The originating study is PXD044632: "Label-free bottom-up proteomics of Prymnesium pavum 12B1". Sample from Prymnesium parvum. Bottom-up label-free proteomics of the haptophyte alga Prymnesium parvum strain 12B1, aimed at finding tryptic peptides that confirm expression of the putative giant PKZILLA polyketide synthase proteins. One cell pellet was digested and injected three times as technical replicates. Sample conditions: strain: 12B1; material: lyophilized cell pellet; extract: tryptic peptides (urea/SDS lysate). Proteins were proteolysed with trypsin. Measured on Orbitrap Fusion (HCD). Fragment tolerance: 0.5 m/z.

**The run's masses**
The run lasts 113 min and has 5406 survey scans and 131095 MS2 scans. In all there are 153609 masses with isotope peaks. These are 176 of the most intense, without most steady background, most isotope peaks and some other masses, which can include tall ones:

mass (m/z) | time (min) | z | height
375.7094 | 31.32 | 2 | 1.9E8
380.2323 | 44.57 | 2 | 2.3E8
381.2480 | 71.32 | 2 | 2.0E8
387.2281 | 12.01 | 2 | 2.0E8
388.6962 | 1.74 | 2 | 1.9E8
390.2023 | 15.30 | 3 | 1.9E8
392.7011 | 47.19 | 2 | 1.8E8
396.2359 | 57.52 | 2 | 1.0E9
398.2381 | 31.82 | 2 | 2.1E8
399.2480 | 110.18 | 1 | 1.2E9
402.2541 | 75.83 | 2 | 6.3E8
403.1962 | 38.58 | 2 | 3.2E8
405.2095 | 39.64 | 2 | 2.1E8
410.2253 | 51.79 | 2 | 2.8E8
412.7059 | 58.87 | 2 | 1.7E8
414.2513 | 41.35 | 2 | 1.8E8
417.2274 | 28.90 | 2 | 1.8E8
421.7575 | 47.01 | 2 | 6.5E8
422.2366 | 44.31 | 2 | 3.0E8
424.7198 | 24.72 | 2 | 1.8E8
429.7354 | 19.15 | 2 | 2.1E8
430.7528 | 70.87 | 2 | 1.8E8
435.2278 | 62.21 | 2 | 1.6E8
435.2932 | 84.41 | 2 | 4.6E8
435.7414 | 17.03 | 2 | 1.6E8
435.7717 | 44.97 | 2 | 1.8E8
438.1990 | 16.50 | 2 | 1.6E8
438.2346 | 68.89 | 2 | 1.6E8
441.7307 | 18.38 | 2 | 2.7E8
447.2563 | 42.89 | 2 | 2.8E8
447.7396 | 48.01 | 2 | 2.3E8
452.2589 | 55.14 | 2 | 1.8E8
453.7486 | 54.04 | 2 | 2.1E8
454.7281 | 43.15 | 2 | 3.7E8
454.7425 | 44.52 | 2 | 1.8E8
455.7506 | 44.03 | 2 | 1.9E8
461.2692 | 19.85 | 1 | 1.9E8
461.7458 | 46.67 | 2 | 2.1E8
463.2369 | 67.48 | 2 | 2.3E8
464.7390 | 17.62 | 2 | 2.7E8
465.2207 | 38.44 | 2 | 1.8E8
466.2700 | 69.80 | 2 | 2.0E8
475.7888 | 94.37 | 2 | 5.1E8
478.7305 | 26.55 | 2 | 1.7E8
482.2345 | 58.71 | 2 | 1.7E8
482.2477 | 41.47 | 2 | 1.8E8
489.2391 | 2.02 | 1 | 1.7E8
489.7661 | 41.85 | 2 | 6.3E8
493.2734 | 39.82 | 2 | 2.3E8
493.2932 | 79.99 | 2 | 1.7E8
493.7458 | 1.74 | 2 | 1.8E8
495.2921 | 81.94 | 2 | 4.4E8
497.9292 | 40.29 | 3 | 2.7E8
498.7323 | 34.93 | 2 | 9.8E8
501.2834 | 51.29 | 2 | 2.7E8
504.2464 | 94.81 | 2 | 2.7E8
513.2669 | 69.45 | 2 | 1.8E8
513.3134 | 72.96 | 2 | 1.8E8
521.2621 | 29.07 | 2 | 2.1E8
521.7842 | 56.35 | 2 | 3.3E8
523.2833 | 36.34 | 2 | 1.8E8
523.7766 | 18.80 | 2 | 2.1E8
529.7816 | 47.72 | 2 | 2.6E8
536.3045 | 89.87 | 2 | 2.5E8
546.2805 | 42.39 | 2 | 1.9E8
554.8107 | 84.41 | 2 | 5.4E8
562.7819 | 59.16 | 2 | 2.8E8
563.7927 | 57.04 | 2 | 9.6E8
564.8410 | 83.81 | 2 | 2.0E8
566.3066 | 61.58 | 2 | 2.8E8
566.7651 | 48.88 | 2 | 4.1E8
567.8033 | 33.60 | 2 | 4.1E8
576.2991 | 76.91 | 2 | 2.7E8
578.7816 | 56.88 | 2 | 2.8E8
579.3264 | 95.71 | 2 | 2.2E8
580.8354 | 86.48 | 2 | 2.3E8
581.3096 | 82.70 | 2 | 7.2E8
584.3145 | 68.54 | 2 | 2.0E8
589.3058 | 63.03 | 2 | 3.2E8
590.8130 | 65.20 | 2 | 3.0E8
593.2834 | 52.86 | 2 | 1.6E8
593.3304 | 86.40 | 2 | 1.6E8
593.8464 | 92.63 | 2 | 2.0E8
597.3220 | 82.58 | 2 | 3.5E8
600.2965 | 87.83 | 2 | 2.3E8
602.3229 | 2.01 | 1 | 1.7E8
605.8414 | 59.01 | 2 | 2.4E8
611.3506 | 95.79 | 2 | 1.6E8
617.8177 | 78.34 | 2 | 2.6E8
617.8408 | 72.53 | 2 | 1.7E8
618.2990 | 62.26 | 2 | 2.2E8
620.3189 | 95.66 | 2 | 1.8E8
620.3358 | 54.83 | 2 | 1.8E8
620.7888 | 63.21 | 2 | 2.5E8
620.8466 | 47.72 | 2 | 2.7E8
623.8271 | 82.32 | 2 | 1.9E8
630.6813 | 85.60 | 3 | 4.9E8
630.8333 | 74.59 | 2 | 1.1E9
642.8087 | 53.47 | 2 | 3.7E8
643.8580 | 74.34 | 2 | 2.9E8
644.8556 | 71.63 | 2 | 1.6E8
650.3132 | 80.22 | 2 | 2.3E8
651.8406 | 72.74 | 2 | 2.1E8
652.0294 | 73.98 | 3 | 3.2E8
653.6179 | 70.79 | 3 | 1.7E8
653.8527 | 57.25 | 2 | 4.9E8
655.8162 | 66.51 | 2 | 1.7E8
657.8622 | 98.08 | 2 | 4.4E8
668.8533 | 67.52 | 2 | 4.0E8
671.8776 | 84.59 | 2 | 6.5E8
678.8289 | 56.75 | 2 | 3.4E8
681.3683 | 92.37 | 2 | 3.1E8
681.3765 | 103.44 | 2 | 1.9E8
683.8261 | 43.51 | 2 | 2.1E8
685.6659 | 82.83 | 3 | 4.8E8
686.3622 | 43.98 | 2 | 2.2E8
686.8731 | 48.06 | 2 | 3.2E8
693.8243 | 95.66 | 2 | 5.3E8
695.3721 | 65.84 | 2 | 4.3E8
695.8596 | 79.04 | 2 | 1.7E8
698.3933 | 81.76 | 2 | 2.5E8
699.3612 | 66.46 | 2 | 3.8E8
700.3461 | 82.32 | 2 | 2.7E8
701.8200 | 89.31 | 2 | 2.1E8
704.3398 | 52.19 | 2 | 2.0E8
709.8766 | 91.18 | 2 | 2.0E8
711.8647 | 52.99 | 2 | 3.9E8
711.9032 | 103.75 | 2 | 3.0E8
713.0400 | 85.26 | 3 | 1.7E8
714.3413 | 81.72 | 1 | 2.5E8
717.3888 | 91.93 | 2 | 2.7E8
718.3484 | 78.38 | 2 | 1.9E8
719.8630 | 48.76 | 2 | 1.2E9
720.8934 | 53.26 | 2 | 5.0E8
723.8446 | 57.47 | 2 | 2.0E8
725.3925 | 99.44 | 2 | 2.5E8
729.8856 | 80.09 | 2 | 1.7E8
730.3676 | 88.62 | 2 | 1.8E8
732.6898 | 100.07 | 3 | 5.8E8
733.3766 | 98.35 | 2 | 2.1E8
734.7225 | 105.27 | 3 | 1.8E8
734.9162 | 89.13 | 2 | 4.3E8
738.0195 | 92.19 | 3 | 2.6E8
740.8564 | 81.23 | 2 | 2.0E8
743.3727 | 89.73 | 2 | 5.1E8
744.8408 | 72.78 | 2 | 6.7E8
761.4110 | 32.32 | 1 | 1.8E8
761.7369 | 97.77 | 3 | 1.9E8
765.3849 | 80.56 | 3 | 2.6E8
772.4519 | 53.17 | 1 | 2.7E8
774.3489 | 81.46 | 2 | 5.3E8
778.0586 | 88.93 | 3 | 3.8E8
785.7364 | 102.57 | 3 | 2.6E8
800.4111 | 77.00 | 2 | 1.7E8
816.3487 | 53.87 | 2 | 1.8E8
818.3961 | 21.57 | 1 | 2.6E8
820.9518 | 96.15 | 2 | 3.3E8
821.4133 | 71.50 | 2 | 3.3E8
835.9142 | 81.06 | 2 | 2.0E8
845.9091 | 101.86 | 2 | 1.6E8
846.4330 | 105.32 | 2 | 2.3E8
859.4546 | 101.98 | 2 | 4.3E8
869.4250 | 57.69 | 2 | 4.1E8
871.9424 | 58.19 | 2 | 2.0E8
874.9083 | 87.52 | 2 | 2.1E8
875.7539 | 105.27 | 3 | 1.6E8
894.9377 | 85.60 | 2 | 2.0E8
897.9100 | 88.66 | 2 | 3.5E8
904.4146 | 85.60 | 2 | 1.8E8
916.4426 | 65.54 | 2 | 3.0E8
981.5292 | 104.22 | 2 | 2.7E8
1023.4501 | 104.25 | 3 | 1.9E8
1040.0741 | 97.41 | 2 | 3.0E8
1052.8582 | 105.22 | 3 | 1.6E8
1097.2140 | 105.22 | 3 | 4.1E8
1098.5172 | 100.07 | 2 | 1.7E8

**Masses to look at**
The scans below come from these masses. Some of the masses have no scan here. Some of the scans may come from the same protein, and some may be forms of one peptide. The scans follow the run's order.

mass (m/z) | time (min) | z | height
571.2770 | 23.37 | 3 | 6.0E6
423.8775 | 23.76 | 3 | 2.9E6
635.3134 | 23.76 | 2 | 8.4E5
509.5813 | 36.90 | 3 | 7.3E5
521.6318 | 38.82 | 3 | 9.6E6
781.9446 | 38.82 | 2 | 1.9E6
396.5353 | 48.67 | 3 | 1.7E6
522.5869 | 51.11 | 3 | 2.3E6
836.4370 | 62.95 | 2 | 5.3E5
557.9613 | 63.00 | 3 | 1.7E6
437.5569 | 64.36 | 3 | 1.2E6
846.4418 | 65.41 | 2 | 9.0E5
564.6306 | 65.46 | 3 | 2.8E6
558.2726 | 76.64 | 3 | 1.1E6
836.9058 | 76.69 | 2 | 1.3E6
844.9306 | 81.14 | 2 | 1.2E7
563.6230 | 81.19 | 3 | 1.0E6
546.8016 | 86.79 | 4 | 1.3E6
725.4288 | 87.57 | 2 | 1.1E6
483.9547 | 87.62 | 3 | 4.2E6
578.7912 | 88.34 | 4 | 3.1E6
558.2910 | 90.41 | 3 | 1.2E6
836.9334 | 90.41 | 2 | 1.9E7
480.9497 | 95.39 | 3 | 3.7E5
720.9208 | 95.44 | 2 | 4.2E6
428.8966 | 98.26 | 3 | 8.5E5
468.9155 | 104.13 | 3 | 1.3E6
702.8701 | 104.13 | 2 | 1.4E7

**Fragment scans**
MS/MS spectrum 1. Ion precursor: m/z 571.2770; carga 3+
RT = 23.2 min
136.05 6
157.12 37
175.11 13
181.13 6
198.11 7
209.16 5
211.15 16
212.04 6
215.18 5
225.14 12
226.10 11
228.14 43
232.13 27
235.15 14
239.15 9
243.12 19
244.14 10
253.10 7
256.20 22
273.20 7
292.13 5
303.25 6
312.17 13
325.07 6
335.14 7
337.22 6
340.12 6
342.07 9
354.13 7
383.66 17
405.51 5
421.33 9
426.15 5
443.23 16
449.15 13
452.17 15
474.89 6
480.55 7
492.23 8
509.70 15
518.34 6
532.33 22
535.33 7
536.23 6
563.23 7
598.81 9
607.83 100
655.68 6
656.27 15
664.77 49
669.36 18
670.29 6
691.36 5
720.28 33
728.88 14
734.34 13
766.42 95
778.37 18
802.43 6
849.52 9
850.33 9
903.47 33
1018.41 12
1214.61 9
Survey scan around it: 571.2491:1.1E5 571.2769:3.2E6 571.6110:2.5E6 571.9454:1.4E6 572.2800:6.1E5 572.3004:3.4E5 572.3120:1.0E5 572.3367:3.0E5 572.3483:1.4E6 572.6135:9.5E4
Labelled peaks:
- y_8, 903.47
- y_10^2 +GG, 509.70
- y_10^3, 340.12
- b_3 +DEP, 342.07
- b_10^2, 405.51
- b_11^2 +S, 449.15
- b_15^2, 656.27
- y_2-H2O, 228.14
- y_6-H2O, 669.36
Proposed peptide: DEPGGAPAGGSEDGIRVK
ID confidence: 30%
Alternative assignments: anything else (confidence 70%)
Protein: NYN domain-containing protein (AB1Y20_013040, A0AB34IN28), if the peptide is right

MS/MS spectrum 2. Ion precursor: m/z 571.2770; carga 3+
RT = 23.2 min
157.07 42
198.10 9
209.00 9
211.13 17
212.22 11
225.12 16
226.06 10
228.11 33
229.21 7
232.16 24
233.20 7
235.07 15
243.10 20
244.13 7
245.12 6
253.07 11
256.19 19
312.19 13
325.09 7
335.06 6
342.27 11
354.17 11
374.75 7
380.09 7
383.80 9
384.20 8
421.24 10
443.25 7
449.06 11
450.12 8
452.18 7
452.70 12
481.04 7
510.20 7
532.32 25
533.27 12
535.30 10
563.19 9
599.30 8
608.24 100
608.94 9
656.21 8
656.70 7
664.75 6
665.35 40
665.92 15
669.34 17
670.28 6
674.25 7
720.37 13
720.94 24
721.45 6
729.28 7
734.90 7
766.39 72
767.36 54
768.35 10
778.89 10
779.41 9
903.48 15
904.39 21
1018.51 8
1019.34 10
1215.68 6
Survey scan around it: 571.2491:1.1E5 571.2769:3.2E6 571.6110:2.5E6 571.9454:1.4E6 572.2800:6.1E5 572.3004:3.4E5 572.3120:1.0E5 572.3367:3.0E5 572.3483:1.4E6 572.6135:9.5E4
Labelled peaks:
- y_8, 903.48
- y_9^2 +G, 481.04
- b_3 +DEP, 342.27
- b_11^2, 449.06
- b_14^2 +EDG, 599.30
- y_2-H2O, 228.11
- y_3-H2O, 384.20
- y_6-H2O, 669.34
- y_6-H2O M+1, 670.28
Proposed peptide: DEPGGAPAGGSEDGIRVK
ID confidence: 40%
Alternative assignments: anything else (confidence 60%)
Protein: NYN domain-containing protein (AB1Y20_013040, A0AB34IN28), if the peptide is right

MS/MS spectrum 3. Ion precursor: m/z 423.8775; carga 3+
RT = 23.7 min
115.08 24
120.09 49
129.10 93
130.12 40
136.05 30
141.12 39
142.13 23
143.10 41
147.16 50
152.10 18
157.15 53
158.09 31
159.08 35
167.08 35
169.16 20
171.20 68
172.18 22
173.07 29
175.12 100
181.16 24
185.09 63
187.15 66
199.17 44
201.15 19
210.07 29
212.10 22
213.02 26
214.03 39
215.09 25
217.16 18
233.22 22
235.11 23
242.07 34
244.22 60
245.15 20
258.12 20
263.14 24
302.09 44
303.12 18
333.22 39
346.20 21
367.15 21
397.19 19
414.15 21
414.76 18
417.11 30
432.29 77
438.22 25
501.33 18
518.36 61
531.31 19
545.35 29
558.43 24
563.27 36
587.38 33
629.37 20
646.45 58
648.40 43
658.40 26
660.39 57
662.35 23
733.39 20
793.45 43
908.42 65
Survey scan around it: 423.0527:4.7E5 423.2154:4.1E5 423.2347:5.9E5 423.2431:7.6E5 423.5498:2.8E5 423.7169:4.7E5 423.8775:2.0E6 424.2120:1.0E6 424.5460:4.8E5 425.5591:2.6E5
Labelled peaks:
- y_1 +R, 175.12
- y_2^2 +K, 152.10
- y_4 +TN, 518.36
- y_5 +Q, 646.45
- y_6 +F, 793.45
- y_6^2, 397.19
- y_7 +D, 908.42
- y_1-H2O, 157.15
- y_4-NH3, 501.33
- y_5-NH3, 629.37
- a_2, 187.15
- imm. F, 120.09
Proposed peptide: LTM[+15.9949]DFQTNKR
ID confidence: 99%
Protein: 40S ribosomal protein S17 (AB1Y20_008200, A0AB34IVW9)

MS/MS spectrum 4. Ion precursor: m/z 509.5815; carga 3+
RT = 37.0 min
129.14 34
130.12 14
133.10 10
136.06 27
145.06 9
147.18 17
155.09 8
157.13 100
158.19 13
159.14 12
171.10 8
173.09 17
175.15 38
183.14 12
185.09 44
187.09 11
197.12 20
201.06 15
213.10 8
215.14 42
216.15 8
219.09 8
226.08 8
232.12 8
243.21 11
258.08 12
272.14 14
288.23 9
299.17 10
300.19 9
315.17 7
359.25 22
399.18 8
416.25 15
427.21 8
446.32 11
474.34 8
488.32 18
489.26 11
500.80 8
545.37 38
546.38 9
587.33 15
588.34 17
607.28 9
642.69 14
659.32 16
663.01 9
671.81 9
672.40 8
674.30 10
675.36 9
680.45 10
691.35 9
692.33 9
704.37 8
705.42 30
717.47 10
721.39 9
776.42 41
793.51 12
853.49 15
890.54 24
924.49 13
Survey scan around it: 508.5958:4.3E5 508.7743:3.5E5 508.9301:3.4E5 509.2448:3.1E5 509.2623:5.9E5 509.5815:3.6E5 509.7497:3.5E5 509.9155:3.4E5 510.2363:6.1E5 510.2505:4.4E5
Labelled peaks:
- y_1 +R, 175.15
- y_2 +L, 288.23
- y_3 +A, 359.25
- y_4 +D, 474.34
- y_5 +A, 545.37
- y_6 +N, 659.32
- y_8 +GH, 853.49
- y_8^2, 427.21
- y_9 +A, 924.49
- y_12^2 +AAM[+15.9949], 607.28
- y_13^2 +E, 671.81
- b_2 +AL, 185.09
- b_7, 674.30
- a_2 or y_1-H2O, 157.13
- y_5 M+1, 546.38
Proposed peptide: ALEAAM[+15.9949]AGHNADALR
ID confidence: 99%
Protein: Uncharacterized protein (AB1Y20_002799, A0AB34JA02)

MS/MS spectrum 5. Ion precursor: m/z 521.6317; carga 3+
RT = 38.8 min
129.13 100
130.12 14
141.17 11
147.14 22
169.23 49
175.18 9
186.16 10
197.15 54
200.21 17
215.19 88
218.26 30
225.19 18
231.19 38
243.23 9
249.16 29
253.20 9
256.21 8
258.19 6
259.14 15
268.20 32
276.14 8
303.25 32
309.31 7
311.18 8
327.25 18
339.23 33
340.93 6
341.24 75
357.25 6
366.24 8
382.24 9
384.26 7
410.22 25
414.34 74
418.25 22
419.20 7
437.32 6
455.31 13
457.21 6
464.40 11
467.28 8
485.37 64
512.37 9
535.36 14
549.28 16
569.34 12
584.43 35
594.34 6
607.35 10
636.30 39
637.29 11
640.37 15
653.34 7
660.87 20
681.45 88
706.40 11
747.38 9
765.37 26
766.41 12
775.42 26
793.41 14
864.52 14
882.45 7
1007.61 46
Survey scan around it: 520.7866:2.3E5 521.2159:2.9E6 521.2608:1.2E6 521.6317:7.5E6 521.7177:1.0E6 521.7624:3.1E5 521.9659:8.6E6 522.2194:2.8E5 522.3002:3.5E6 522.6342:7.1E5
Labelled peaks:
- y_1 +K, 147.14
- y_2 +A, 218.26
- y_4 +PV, 414.34
- y_5 +A, 485.37
- y_6 +V, 584.43
- y_7 +P, 681.45
- y_7^2, 341.24
- y_11, 1007.61
- y_15^2, 660.87
- b_2 +EL, 243.23
- b_4 +GG, 357.25
- b_7 +AKP, 653.34
- b_7^2, 327.25
- b_10 +ASA, 882.45
- y_1-H2O, 129.13
- y_2-H2O, 200.21
- b_2-H2O, 225.19
- b_4-H2O, 339.23
- b_5-H2O, 410.22
- b_8-H2O, 706.40
- b_10-H2O, 864.52
- a_2, 215.19
Proposed peptide: ELGGAKPASAPVAPVAK
ID confidence: 99%
Protein: Uncharacterized protein (AB1Y20_006965, A0AB34J1V7)

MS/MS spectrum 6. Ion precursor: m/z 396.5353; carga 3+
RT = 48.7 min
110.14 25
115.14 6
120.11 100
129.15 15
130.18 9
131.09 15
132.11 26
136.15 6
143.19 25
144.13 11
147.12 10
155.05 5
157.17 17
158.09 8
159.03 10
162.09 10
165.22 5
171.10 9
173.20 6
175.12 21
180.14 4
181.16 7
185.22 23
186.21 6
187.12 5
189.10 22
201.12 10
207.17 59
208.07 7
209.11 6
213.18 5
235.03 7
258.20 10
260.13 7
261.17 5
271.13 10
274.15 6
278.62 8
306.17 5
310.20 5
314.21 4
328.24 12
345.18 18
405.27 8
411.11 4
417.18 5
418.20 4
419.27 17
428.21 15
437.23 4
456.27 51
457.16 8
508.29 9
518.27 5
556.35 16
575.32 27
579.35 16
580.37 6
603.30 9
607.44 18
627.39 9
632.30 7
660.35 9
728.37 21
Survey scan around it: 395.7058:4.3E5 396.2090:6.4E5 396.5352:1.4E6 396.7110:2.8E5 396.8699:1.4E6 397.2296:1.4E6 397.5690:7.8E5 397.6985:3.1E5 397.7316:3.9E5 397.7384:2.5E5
Labelled peaks:
- y_1 +R, 175.12
- y_2 +M, 306.17
- y_3 +L, 419.27
- y_4 +H, 556.35
- y_4^2, 278.62
- y_5 +A, 627.39
- y_5^2, 314.21
- y_6 +T, 728.37
- b_2 +SF, 235.03
- b_6, 632.30
- y_1-H2O, 157.17
- b_3-H2O, 345.18
- a_2, 207.17
- imm. H, 110.14
- imm. F, 120.11
Proposed peptide: SFQPTAHLMR
ID confidence: 99%
Protein: Pyruvate, water dikinase (AB1Y20_008811, A0AB34IRL0)

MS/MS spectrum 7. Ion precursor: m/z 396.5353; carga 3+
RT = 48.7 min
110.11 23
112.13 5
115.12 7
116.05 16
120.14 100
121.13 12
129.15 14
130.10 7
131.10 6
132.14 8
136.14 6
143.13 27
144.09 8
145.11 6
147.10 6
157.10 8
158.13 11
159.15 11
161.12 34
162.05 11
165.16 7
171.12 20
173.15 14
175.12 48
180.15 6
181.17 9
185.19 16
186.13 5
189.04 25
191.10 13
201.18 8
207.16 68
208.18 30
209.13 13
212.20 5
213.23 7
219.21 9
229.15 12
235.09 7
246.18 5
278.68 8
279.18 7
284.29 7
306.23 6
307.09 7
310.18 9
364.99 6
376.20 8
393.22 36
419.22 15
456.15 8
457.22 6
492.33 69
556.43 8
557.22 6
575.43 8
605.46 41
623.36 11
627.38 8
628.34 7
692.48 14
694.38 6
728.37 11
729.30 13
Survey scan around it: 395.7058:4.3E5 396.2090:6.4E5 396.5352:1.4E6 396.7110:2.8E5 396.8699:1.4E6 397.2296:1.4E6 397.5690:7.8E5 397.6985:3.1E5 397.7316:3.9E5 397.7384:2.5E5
The same precursor as scan 6 and at about the same time. Recurring here: that scan's b_2, y_1, y_2, y_3, y_4, y_4^2, y_5 and y_6.
Labelled peaks:
- y_1 +R, 175.12
- y_2 +M, 306.23
- y_3 +L, 419.22
- y_4 +H, 556.43
- y_4^2, 278.68
- y_5 +A, 627.38
- y_6 +T, 728.37
- y_6^2, 364.99
- b_2 +SF, 235.09
- y_1-H2O, 157.10
- y_1-NH3, 158.13
- b_7-H2O^2, 376.20
- a_2, 207.16
- imm. H, 110.11
- imm. F, 120.14
Proposed peptide: SFQPTAHLMR
ID confidence: 99%
Protein: Pyruvate, water dikinase (AB1Y20_008811, A0AB34IRL0)

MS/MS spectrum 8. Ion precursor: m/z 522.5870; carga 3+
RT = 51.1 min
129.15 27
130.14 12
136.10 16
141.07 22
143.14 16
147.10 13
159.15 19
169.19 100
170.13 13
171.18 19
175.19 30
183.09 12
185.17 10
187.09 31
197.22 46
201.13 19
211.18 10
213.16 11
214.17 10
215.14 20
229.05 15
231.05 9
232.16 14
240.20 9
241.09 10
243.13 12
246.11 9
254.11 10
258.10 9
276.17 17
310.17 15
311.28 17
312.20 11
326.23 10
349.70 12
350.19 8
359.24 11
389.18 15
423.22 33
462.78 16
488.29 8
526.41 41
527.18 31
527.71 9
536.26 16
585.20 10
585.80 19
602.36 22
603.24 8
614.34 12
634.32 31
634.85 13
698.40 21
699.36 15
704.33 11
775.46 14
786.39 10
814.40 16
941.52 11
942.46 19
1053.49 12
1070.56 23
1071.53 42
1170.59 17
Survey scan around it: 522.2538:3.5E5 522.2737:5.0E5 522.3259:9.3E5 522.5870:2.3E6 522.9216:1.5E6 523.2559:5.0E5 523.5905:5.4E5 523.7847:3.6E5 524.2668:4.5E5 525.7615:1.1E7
Labelled peaks:
- y_1 +R, 175.19
- y_2 +T, 276.17
- y_3 +L, 389.18
- y_4 +H, 526.41
- y_6 +GD, 698.40
- y_6^2, 349.70
- y_8 +QD, 941.52
- y_9 +E, 1070.56
- y_10^2 +V, 585.20
- y_11^3 +P, 423.22
- b_2 +AD, 187.09
- y_9-NH3, 1053.49
- b_2-H2O, 169.19
- a_2, 159.15
Proposed peptide: ADLPVEQDGDHLTR
ID confidence: 99%
Protein: SEC63 domain-containing protein (AB1Y20_017934, A0AB34JPU0)

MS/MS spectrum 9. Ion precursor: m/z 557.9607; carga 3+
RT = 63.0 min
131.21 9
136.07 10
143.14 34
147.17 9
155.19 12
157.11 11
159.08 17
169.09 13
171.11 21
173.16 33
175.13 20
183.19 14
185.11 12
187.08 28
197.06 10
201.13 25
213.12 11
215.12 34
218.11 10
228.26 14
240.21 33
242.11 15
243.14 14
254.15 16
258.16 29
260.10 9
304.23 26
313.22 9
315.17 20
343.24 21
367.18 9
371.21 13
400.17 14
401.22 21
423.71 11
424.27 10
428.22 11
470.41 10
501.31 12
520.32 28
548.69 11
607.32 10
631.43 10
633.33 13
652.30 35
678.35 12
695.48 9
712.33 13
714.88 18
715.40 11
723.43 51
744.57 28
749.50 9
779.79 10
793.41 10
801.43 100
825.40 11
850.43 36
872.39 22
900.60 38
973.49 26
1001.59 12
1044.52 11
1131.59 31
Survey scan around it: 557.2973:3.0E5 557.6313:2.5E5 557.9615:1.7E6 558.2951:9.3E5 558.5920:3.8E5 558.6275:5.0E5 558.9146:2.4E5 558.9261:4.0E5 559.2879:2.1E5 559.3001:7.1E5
Labelled peaks:
- y_1 +R, 175.13
- y_5, 633.33
- y_7 +PA, 801.43
- y_8 +A, 872.39
- y_9 +T, 973.49
- y_10 +A, 1044.52
- y_11 +S, 1131.59
- y_16^2, 779.79
- b_2 +IS, 201.13
- b_3 +G, 258.16
- b_4 +L, 371.21
- b_5 +G, 428.22
- b_16^2, 749.50
- y_1-H2O, 157.11
- y_3-H2O, 315.17
- b_3-H2O, 240.21
- a_2, 173.16
- y_7^2 or b_9^2, 401.22
- b_12^2 or y_16^3, 520.32
- imm. Y, 136.07
Proposed peptide: ISGLGLSATAPAYHSAR
ID confidence: 99%
Protein: PPM-type phosphatase domain-containing protein (AB1Y20_009775, A0AB34K4W7)

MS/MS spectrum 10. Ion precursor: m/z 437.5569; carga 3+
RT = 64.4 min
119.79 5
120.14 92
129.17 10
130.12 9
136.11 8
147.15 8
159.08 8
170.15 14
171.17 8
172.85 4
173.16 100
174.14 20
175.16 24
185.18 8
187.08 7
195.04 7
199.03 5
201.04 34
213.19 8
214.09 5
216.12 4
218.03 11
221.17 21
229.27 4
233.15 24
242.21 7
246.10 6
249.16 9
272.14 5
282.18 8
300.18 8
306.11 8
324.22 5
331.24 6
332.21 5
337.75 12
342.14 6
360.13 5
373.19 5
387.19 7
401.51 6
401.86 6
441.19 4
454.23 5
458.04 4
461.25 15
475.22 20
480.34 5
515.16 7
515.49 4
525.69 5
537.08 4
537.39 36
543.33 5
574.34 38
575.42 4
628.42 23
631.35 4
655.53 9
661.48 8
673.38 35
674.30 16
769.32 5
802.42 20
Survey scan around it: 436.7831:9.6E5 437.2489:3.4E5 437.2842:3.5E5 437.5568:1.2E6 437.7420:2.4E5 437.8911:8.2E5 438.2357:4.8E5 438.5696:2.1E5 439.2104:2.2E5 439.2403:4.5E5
Labelled peaks:
- y_1 +R, 175.16
- y_2 +A, 246.10
- y_4 +AY, 480.34
- y_5 +G, 537.39
- y_6^2 +H, 337.75
- y_7^2 +A, 373.19
- y_7^3, 249.16
- y_8 +G, 802.42
- y_8^2, 401.86
- y_9^2 +F, 475.22
- a_2, 233.15
- imm. F, 120.14
- imm. Y, 136.11
Proposed peptide: FLTFGAHGAYAR
ID confidence: 99%
Protein: Pyruvate, water dikinase (AB1Y20_008811, A0AB34IRL0)

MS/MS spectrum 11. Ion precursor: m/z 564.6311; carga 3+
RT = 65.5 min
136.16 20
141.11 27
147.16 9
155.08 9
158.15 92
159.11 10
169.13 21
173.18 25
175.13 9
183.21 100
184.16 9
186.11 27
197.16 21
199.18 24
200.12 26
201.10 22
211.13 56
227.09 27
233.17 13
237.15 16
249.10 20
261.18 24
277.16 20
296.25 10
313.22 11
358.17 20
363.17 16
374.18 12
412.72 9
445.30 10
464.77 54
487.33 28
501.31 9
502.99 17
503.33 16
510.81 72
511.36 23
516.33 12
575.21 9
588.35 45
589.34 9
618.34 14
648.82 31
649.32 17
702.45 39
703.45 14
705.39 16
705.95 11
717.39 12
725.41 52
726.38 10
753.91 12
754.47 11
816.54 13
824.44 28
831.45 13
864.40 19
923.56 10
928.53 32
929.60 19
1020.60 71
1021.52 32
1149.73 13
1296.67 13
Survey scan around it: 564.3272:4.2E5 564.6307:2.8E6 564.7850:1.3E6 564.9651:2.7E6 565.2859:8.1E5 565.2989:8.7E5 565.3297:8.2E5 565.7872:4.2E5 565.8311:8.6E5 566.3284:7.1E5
Labelled peaks:
- y_4, 501.31
- y_5 +S, 588.35
- y_6 +H, 725.41
- y_6^2, 363.17
- y_7 +V, 824.44
- y_7^2, 412.72
- y_8 +V, 923.56
- y_9 +P, 1020.60
- y_9^2, 510.81
- y_10 +E, 1149.73
- y_10^2, 575.21
- y_11 +F, 1296.67
- y_11^2, 648.82
- y_12^2 +L, 705.39
- y_13^2 +P, 753.91
- b_2 +NA, 186.11
- b_2-NH3, 169.13
- a_2, 158.15
- y_5 M+1, 589.34
- y_6 M+1, 726.38
- y_9 M+1, 1021.52
Proposed peptide: NAPLFEPVVHSTQRP
ID confidence: 99%
Protein: EGF-like domain-containing protein (AB1Y20_015104, A0AB34JZT0)

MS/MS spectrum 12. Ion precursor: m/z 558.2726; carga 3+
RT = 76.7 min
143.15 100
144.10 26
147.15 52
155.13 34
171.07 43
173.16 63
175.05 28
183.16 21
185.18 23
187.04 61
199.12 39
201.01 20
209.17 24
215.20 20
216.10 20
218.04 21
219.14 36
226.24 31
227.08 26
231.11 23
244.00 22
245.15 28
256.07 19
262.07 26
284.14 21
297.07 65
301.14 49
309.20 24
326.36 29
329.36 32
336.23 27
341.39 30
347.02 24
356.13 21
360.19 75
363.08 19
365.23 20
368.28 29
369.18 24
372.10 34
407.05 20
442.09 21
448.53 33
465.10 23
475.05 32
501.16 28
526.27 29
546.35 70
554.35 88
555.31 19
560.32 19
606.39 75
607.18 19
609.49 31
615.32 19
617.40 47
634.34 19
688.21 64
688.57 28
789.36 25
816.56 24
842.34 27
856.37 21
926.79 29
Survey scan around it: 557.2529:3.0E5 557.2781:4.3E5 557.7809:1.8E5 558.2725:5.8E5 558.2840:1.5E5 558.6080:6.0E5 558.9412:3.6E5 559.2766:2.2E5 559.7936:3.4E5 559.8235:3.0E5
Labelled peaks:
- y_1 +K, 147.15
- y_2 +A, 218.04
- y_5 +AQE, 546.35
- y_6 +A, 617.40
- y_6^2, 309.20
- y_8 +TA, 789.36
- b_5, 501.16
- a_2, 173.16
Proposed peptide: EAADNAVAAATAAAQEAK
ID confidence: 99%
Protein: PH domain-containing protein (AB1Y20_022152, A0AB34JIN8)

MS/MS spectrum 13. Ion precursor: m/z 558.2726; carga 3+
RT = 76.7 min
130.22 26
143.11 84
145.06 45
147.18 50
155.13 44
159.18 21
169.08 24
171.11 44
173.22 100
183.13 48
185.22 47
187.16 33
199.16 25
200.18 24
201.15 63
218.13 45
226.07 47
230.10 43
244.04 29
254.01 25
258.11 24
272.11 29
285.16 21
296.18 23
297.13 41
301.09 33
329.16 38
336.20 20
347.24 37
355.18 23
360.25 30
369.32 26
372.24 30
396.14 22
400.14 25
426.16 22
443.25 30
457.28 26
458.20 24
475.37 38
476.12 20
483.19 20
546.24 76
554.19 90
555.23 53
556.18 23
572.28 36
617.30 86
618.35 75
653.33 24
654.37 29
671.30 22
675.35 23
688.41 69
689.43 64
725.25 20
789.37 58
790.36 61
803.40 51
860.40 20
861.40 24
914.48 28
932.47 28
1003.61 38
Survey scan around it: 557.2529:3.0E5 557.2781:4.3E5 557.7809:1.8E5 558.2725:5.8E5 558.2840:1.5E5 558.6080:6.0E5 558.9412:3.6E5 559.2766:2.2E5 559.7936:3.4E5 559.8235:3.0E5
Same precursor as scan 12 and at about the same time. Shared peaks include that scan's y_1, y_2, y_5, y_6 and y_8.
Labelled peaks:
- y_1 +K, 147.18
- y_2 +A, 218.13
- y_3 +E, 347.24
- y_4 +Q, 475.37
- y_5 +A, 546.24
- y_6 +A, 617.30
- y_7 +A, 688.41
- y_8 +T, 789.37
- y_9 +A, 860.40
- b_2 +EA, 201.15
- b_3 +A, 272.11
- b_6 +DNA, 572.28
- b_7 +V, 671.30
- y_10-NH3, 914.48
- b_5-H2O, 483.19
- b_7-H2O, 653.33
- b_7-NH3, 654.37
- b_8-NH3, 725.25
- a_2, 173.22
- a_3, 244.04
- y_4-H2O or y_10-H2O^2, 457.28
Proposed peptide: EAADNAVAAATAAAQEAK
ID confidence: 99%
Protein: PH domain-containing protein (AB1Y20_022152, A0AB34JIN8)

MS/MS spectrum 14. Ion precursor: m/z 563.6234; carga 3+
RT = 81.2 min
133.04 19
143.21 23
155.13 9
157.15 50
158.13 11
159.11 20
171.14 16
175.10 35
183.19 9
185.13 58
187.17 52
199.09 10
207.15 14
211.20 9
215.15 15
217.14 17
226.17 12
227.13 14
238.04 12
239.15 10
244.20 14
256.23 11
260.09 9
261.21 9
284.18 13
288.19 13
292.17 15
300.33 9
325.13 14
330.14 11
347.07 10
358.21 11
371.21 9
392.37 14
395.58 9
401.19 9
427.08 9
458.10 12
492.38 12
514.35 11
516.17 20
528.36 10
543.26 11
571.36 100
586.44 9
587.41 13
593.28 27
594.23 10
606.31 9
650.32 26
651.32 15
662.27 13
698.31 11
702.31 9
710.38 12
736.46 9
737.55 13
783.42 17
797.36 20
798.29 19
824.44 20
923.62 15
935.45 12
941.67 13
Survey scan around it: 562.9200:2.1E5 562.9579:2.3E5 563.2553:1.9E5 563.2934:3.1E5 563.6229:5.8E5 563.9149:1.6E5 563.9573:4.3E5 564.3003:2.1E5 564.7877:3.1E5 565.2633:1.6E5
Labelled peaks:
- y_1 +R, 175.10
- y_2 +I, 288.19
- y_3 +L, 401.19
- y_5 +GI, 571.36
- b_2 +TL, 215.15
- b_3 +D, 330.14
- b_4 +Q, 458.10
- b_6 +GM[+15.9949], 662.27
- b_8^2 +AG, 395.58
- y_1-H2O, 157.15
- a_2, 187.17
- y_4 or y_10^2, 514.35
Proposed peptide: TLDQGM[+15.9949]AGDNVGILIR
ID confidence: 99%
Protein: Elongation factor Tu (tufA, B7FC96)

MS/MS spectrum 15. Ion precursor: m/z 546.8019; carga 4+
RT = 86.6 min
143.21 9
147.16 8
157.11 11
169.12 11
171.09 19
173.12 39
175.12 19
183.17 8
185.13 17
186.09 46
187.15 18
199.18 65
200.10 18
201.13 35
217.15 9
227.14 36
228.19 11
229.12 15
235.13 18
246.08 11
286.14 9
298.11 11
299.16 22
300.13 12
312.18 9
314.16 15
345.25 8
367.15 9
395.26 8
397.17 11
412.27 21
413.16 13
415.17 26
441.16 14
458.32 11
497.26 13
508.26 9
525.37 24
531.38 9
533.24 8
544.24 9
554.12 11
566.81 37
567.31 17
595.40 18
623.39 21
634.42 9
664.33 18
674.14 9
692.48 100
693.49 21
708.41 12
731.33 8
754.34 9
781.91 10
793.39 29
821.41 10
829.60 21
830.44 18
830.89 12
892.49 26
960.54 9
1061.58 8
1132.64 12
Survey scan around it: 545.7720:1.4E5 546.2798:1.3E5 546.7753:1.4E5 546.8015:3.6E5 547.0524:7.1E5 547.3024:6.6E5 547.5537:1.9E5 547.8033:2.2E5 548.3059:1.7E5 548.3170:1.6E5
Labelled peaks:
- y_1 +R, 175.12
- y_2 +A, 246.08
- y_3 +V, 345.25
- y_3^2, 173.12
- y_4 +L, 458.32
- y_5 +H, 595.40
- y_6 +P, 692.48
- y_7 +H, 829.60
- y_8 +M, 960.54
- y_9 +T, 1061.58
- y_9^2, 531.38
- y_10 +A, 1132.64
- y_10^2, 566.81
- y_11^2 +I, 623.39
- y_12^2 +T, 674.14
- y_13^2 +D, 731.33
- y_14^2 +T, 781.91
- b_2 +LL, 227.14
- b_4 +AN, 412.27
- b_5 +L, 525.37
- y_1-H2O, 157.11
- y_2-NH3, 229.12
- b_4-NH3, 395.26
- a_2, 199.18
- y_15-H2O^2 or b_8-NH3, 821.41
- y_6 M+1, 693.49
Proposed peptide: LLANLPTDTIATMHPHLVAR
ID confidence: 99%
Protein: SET domain-containing protein (AB1Y20_018662, A0AB34JSF1)

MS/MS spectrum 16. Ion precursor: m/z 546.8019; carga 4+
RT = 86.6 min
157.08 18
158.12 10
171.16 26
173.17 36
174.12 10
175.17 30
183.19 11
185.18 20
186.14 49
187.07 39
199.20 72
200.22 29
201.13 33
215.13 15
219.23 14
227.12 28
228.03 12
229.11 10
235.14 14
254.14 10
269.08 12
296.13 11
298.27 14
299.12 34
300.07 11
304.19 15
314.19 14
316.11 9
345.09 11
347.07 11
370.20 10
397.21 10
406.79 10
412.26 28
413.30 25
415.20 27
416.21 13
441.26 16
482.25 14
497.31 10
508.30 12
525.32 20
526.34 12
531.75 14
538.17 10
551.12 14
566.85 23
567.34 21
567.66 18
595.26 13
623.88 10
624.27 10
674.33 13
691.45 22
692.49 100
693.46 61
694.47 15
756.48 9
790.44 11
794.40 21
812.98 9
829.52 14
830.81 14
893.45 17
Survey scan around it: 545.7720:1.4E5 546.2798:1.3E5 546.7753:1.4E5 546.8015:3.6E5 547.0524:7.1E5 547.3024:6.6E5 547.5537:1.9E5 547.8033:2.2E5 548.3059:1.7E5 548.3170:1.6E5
Same precursor as scan 15 and at about the same time. Recurring here: scan 15's b_5, y_1, y_3, y_3^2, y_5, y_6, y_7 and y_10^2.
Labelled peaks:
- y_1 +R, 175.17
- y_3 +VA, 345.09
- y_3^2, 173.17
- y_5 +HL, 595.26
- y_6 +P, 692.49
- y_7 +H, 829.52
- y_10^2 +ATM, 566.85
- b_2 +LL, 227.12
- b_3 +A, 298.27
- b_4 +N, 412.26
- b_5 +L, 525.32
- y_1-H2O, 157.08
- y_4-NH3, 441.26
- b_5-NH3, 508.30
- a_2, 199.20
- a_5, 497.31
- y_12^2 or y_6-H2O, 674.33
Proposed peptide: LLANLPTDTIATMHPHLVAR
ID confidence: 99%
Protein: SET domain-containing protein (AB1Y20_018662, A0AB34JSF1)

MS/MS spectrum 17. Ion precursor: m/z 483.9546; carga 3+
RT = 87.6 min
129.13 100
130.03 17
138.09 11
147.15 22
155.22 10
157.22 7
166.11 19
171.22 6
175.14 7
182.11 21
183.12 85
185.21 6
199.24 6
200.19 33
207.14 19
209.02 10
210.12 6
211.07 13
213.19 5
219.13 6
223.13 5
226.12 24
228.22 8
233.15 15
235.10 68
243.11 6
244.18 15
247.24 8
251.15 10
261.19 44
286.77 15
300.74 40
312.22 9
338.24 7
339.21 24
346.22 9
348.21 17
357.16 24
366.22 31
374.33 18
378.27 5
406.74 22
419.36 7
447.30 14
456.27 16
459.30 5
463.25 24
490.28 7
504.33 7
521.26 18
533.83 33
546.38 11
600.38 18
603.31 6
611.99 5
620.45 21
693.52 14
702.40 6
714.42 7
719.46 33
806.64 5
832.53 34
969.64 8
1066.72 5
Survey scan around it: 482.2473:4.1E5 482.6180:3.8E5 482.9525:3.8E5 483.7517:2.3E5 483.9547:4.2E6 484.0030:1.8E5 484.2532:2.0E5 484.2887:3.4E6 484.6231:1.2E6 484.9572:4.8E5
Labelled peaks:
- y_1 +K, 147.15
- y_2 +N, 261.19
- y_3 +L, 374.33
- y_4 +F, 521.26
- y_5 +V, 620.45
- y_6 +V, 719.46
- y_7 +L, 832.53
- y_8 +H, 969.64
- y_9 +P, 1066.72
- y_9^2, 533.83
- y_11^2 +GV, 611.99
- b_2 +QV, 228.22
- y_1-H2O, 129.13
- y_2-H2O, 243.11
- y_2-NH3, 244.18
- y_4-NH3, 504.33
- b_2-NH3, 211.07
- b_5-H2O, 463.25
- b_6-H2O, 600.38
- b_6-H2O^2, 300.74
- b_7-NH3, 714.42
- b_8-H2O^2, 406.74
- b_9-H2O^2, 456.27
- a_2, 200.19
- y_3-NH3 or b_7-H2O^2, 357.16
- b_7^2 or b_4-H2O, 366.22
Proposed peptide: QVGVPHLVVFLNK
ID confidence: 99%
Protein: Elongation factor Tu (tufA, B7FC96)

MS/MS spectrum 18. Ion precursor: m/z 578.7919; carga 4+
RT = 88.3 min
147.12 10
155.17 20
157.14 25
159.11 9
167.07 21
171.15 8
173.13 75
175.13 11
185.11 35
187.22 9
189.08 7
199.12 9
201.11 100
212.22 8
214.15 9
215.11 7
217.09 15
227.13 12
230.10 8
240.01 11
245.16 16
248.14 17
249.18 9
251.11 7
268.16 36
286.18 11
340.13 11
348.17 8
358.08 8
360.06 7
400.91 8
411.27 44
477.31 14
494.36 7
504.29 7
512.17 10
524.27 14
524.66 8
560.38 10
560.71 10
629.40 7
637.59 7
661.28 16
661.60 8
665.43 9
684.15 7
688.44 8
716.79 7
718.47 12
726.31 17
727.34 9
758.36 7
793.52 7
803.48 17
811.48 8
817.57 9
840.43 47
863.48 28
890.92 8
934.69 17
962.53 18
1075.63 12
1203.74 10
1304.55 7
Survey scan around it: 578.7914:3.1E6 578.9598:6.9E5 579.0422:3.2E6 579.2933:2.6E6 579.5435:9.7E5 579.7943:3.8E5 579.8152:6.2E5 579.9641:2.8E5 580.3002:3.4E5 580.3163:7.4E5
Labelled peaks:
- y_1 +K, 147.12
- y_2 +T, 248.14
- y_3 +Y, 411.27
- y_4 +I, 524.27
- y_5 +H, 661.28
- y_7 +SD, 863.48
- y_8 +V, 962.53
- y_9 +L, 1075.63
- y_10 +Q, 1203.74
- y_14^2, 840.43
- y_14^3, 560.71
- y_15^2 +T, 890.92
- y_16^2 +S, 934.69
- b_2 +AE, 201.11
- b_3 +F, 348.17
- y_2-H2O, 230.10
- y_6-H2O, 758.36
- y_12-H2O^2, 718.47
- b_15-H2O^2, 817.57
- a_2, 173.13
- a_5, 504.29
Proposed peptide: AEFPSTPELHQLVSDHIYTK
ID confidence: 99%
Protein: AAA domain-containing protein (AB1Y20_020639, A0AB34JVR8)

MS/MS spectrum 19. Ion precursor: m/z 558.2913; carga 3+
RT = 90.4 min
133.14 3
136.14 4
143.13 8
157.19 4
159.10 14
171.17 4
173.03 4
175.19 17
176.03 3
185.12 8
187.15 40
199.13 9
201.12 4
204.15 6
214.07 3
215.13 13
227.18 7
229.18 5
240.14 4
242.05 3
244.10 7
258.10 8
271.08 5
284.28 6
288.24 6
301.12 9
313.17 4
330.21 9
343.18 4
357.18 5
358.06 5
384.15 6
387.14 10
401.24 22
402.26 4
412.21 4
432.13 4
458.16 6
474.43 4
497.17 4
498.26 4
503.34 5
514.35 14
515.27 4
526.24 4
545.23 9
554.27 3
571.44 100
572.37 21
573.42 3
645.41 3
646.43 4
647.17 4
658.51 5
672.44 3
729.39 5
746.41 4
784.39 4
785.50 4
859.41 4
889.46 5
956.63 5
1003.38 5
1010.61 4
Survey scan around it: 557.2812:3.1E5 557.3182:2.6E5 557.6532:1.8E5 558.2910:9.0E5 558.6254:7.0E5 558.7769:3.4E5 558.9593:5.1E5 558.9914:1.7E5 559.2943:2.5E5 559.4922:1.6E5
Against scan 14, this peptide measures about 16.00 Da lighter. Recurring here: that scan's b_2, b_3, b_4, y_1, y_2, y_3 and y_5.
Labelled peaks:
- y_1 +R, 175.19
- y_2 +I, 288.24
- y_3 +L, 401.24
- y_4 +I, 514.35
- y_5 +G, 571.44
- y_9, 956.63
- y_13^2, 672.44
- b_2 +TL, 215.13
- b_3 +D, 330.21
- b_4 +Q, 458.16
- b_9, 889.46
- b_10 +N, 1003.38
- a_2, 187.15
- y_3 M+1, 402.26
- y_5 M+1, 572.37
Proposed peptide: TLDQGMAGDNVGILIR
ID confidence: 99%
Protein: Elongation factor Tu (tufA, B7FC96)

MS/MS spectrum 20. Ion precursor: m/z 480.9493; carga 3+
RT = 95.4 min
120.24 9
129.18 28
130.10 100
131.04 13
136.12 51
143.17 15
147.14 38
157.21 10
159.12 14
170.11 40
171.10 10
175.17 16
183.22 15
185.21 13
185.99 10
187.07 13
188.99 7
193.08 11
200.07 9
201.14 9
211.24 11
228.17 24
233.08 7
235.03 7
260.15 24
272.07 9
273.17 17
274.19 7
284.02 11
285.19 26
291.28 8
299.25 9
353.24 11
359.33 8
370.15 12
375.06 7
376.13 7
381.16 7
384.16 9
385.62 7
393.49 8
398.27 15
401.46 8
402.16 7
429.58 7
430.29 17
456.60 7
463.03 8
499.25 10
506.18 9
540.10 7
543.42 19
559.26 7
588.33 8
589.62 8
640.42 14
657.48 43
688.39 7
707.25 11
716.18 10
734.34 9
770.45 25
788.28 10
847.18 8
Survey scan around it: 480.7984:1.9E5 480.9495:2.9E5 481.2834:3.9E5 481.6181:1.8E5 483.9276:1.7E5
Labelled peaks:
- y_1 +K, 147.14
- y_2 +I, 260.15
- y_4 +GL, 430.29
- y_5 +L, 543.42
- y_6 +N, 657.48
- y_7 +I, 770.45
- b_2 +LN, 228.17
- b_3 +A, 299.25
- b_4 +A, 370.15
- b_5 +E, 499.25
- y_1-NH3, 130.10
- y_6-NH3, 640.42
- a_2, 200.07
Proposed peptide: LNAAEATINLGLIK
ID confidence: 99%
Protein: Fibronectin type-III domain-containing protein (AB1Y20_005162, A0AB34J5E3)

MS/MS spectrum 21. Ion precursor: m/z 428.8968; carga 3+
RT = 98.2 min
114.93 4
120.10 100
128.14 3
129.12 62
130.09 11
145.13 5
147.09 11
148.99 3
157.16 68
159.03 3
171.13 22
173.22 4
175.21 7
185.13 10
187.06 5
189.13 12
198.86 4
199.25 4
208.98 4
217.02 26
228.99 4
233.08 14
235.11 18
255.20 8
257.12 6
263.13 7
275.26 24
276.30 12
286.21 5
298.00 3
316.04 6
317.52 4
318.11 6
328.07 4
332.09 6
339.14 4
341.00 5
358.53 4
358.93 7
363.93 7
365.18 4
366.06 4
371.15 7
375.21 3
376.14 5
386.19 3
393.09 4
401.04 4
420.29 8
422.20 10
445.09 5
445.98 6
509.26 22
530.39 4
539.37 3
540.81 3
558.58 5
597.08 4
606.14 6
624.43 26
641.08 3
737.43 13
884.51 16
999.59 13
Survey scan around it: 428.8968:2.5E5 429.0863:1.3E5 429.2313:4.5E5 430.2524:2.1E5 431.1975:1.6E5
Labelled peaks:
- y_1 +K, 147.09
- y_2 +K, 275.26
- y_3 +F, 422.20
- y_4 +S, 509.26
- y_4^2, 255.20
- y_5 +D, 624.43
- y_6 +L, 737.43
- y_7 +F, 884.51
- y_8 +D, 999.59
- b_2 +AL, 185.13
- b_3 +T, 286.21
- y_1-H2O, 129.12
- a_2, 157.16
- imm. F, 120.10
Proposed peptide: ALTDFLDSFKK
ID confidence: 99%
Protein: GS catalytic domain-containing protein (AB1Y20_008876, A0AB34ISR6)

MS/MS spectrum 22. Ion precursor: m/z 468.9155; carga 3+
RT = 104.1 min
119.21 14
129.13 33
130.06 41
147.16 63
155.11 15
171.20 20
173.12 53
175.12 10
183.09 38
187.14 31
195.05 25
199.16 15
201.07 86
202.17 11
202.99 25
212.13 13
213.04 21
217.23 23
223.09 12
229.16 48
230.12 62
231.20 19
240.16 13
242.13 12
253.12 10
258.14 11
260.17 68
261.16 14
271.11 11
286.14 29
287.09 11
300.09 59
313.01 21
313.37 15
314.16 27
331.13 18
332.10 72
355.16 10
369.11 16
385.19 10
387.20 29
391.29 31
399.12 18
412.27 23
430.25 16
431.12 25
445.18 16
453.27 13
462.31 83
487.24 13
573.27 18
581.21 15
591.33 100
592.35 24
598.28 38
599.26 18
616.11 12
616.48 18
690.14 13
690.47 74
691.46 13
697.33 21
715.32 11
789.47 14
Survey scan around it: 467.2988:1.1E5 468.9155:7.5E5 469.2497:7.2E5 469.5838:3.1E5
Labelled peaks:
- y_1 +K, 147.16
- y_2 +I, 260.17
- y_3 +M, 391.29
- y_4 +A, 462.31
- y_5 +E, 591.33
- y_6 +V, 690.47
- y_7 +V, 789.47
- b_2 +TQ, 230.12
- b_3 +T, 331.13
- b_4 +V, 430.25
- b_5 +G, 487.24
- b_7 +EV, 715.32
- y_1-H2O, 129.13
- b_2-H2O, 212.13
- b_3-NH3, 314.16
- b_4-H2O, 412.27
- b_11^2 or y_5-H2O, 573.27
- y_5 M+1, 592.35
- y_6 M+1, 691.46
Proposed peptide: TQTVGEVVEAMIK
ID confidence: 99%
Protein: Uncharacterized protein (AB1Y20_006965, A0AB34J1V7)

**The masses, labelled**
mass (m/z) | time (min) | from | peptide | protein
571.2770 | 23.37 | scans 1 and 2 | DEPGGAPAGGSEDGIRVK (only a guess) | NYN domain-containing protein (A0AB34IN28), if the peptide is right
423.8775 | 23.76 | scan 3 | LTM[+15.9949]DFQTNKR | 40S ribosomal protein S17 (A0AB34IVW9)
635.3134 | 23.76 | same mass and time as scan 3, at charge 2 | LTM[+15.9949]DFQTNKR | 40S ribosomal protein S17 (A0AB34IVW9)
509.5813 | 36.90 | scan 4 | ALEAAM[+15.9949]AGHNADALR | Uncharacterized protein (A0AB34JA02)
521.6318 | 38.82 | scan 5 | ELGGAKPASAPVAPVAK | Uncharacterized protein (A0AB34J1V7)
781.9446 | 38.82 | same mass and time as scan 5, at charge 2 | ELGGAKPASAPVAPVAK | Uncharacterized protein (A0AB34J1V7)
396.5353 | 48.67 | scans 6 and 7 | SFQPTAHLMR | Pyruvate, water dikinase (A0AB34IRL0)
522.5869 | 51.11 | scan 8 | ADLPVEQDGDHLTR | SEC63 domain-containing protein (A0AB34JPU0)
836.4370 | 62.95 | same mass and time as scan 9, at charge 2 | ISGLGLSATAPAYHSAR | PPM-type phosphatase domain-containing protein (A0AB34K4W7)
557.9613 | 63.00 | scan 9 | ISGLGLSATAPAYHSAR | PPM-type phosphatase domain-containing protein (A0AB34K4W7)
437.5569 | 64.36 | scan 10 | FLTFGAHGAYAR | Pyruvate, water dikinase (A0AB34IRL0)
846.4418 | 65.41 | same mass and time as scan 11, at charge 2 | NAPLFEPVVHSTQRP | EGF-like domain-containing protein (A0AB34JZT0)
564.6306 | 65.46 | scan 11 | NAPLFEPVVHSTQRP | EGF-like domain-containing protein (A0AB34JZT0)
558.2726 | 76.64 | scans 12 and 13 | EAADNAVAAATAAAQEAK | PH domain-containing protein (A0AB34JIN8)
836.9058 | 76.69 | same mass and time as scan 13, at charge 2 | EAADNAVAAATAAAQEAK | PH domain-containing protein (A0AB34JIN8)
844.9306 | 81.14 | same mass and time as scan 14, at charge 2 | TLDQGM[+15.9949]AGDNVGILIR | tufA
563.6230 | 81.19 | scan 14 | TLDQGM[+15.9949]AGDNVGILIR | tufA
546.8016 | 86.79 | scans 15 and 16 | LLANLPTDTIATMHPHLVAR | SET domain-containing protein (A0AB34JSF1)
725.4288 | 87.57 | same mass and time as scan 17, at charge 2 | QVGVPHLVVFLNK | tufA
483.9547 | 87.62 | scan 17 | QVGVPHLVVFLNK | tufA
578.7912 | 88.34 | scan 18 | AEFPSTPELHQLVSDHIYTK | AAA domain-containing protein (A0AB34JVR8)
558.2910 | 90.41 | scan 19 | TLDQGMAGDNVGILIR | tufA
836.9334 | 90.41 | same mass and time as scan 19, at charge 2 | TLDQGMAGDNVGILIR | tufA
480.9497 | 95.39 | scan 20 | LNAAEATINLGLIK | Fibronectin type-III domain-containing protein (A0AB34J5E3)
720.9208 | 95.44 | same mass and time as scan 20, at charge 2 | LNAAEATINLGLIK | Fibronectin type-III domain-containing protein (A0AB34J5E3)
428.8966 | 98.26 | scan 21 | ALTDFLDSFKK | GS catalytic domain-containing protein (A0AB34ISR6)
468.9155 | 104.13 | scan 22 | TQTVGEVVEAMIK | Uncharacterized protein (A0AB34J1V7)
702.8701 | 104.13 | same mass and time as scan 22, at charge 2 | TQTVGEVVEAMIK | Uncharacterized protein (A0AB34J1V7)

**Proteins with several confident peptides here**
- Scans 5 and 22: 2 peptides of Uncharacterized protein (AB1Y20_006965, A0AB34J1V7). These scans cover residues 1232-1244 and 1462-1478 of its 2586 residues.
- Scans 6, 7 and 10: 2 peptides of Pyruvate, water dikinase (AB1Y20_008811, A0AB34IRL0). These scans cover residues 624-633 and 851-862 of its 1433 residues.
- Scans 14, 17 and 19: 2 peptides of Elongation factor Tu (tufA, B7FC96). These scans cover residues 38-50 and 187-202 of its 249 residues.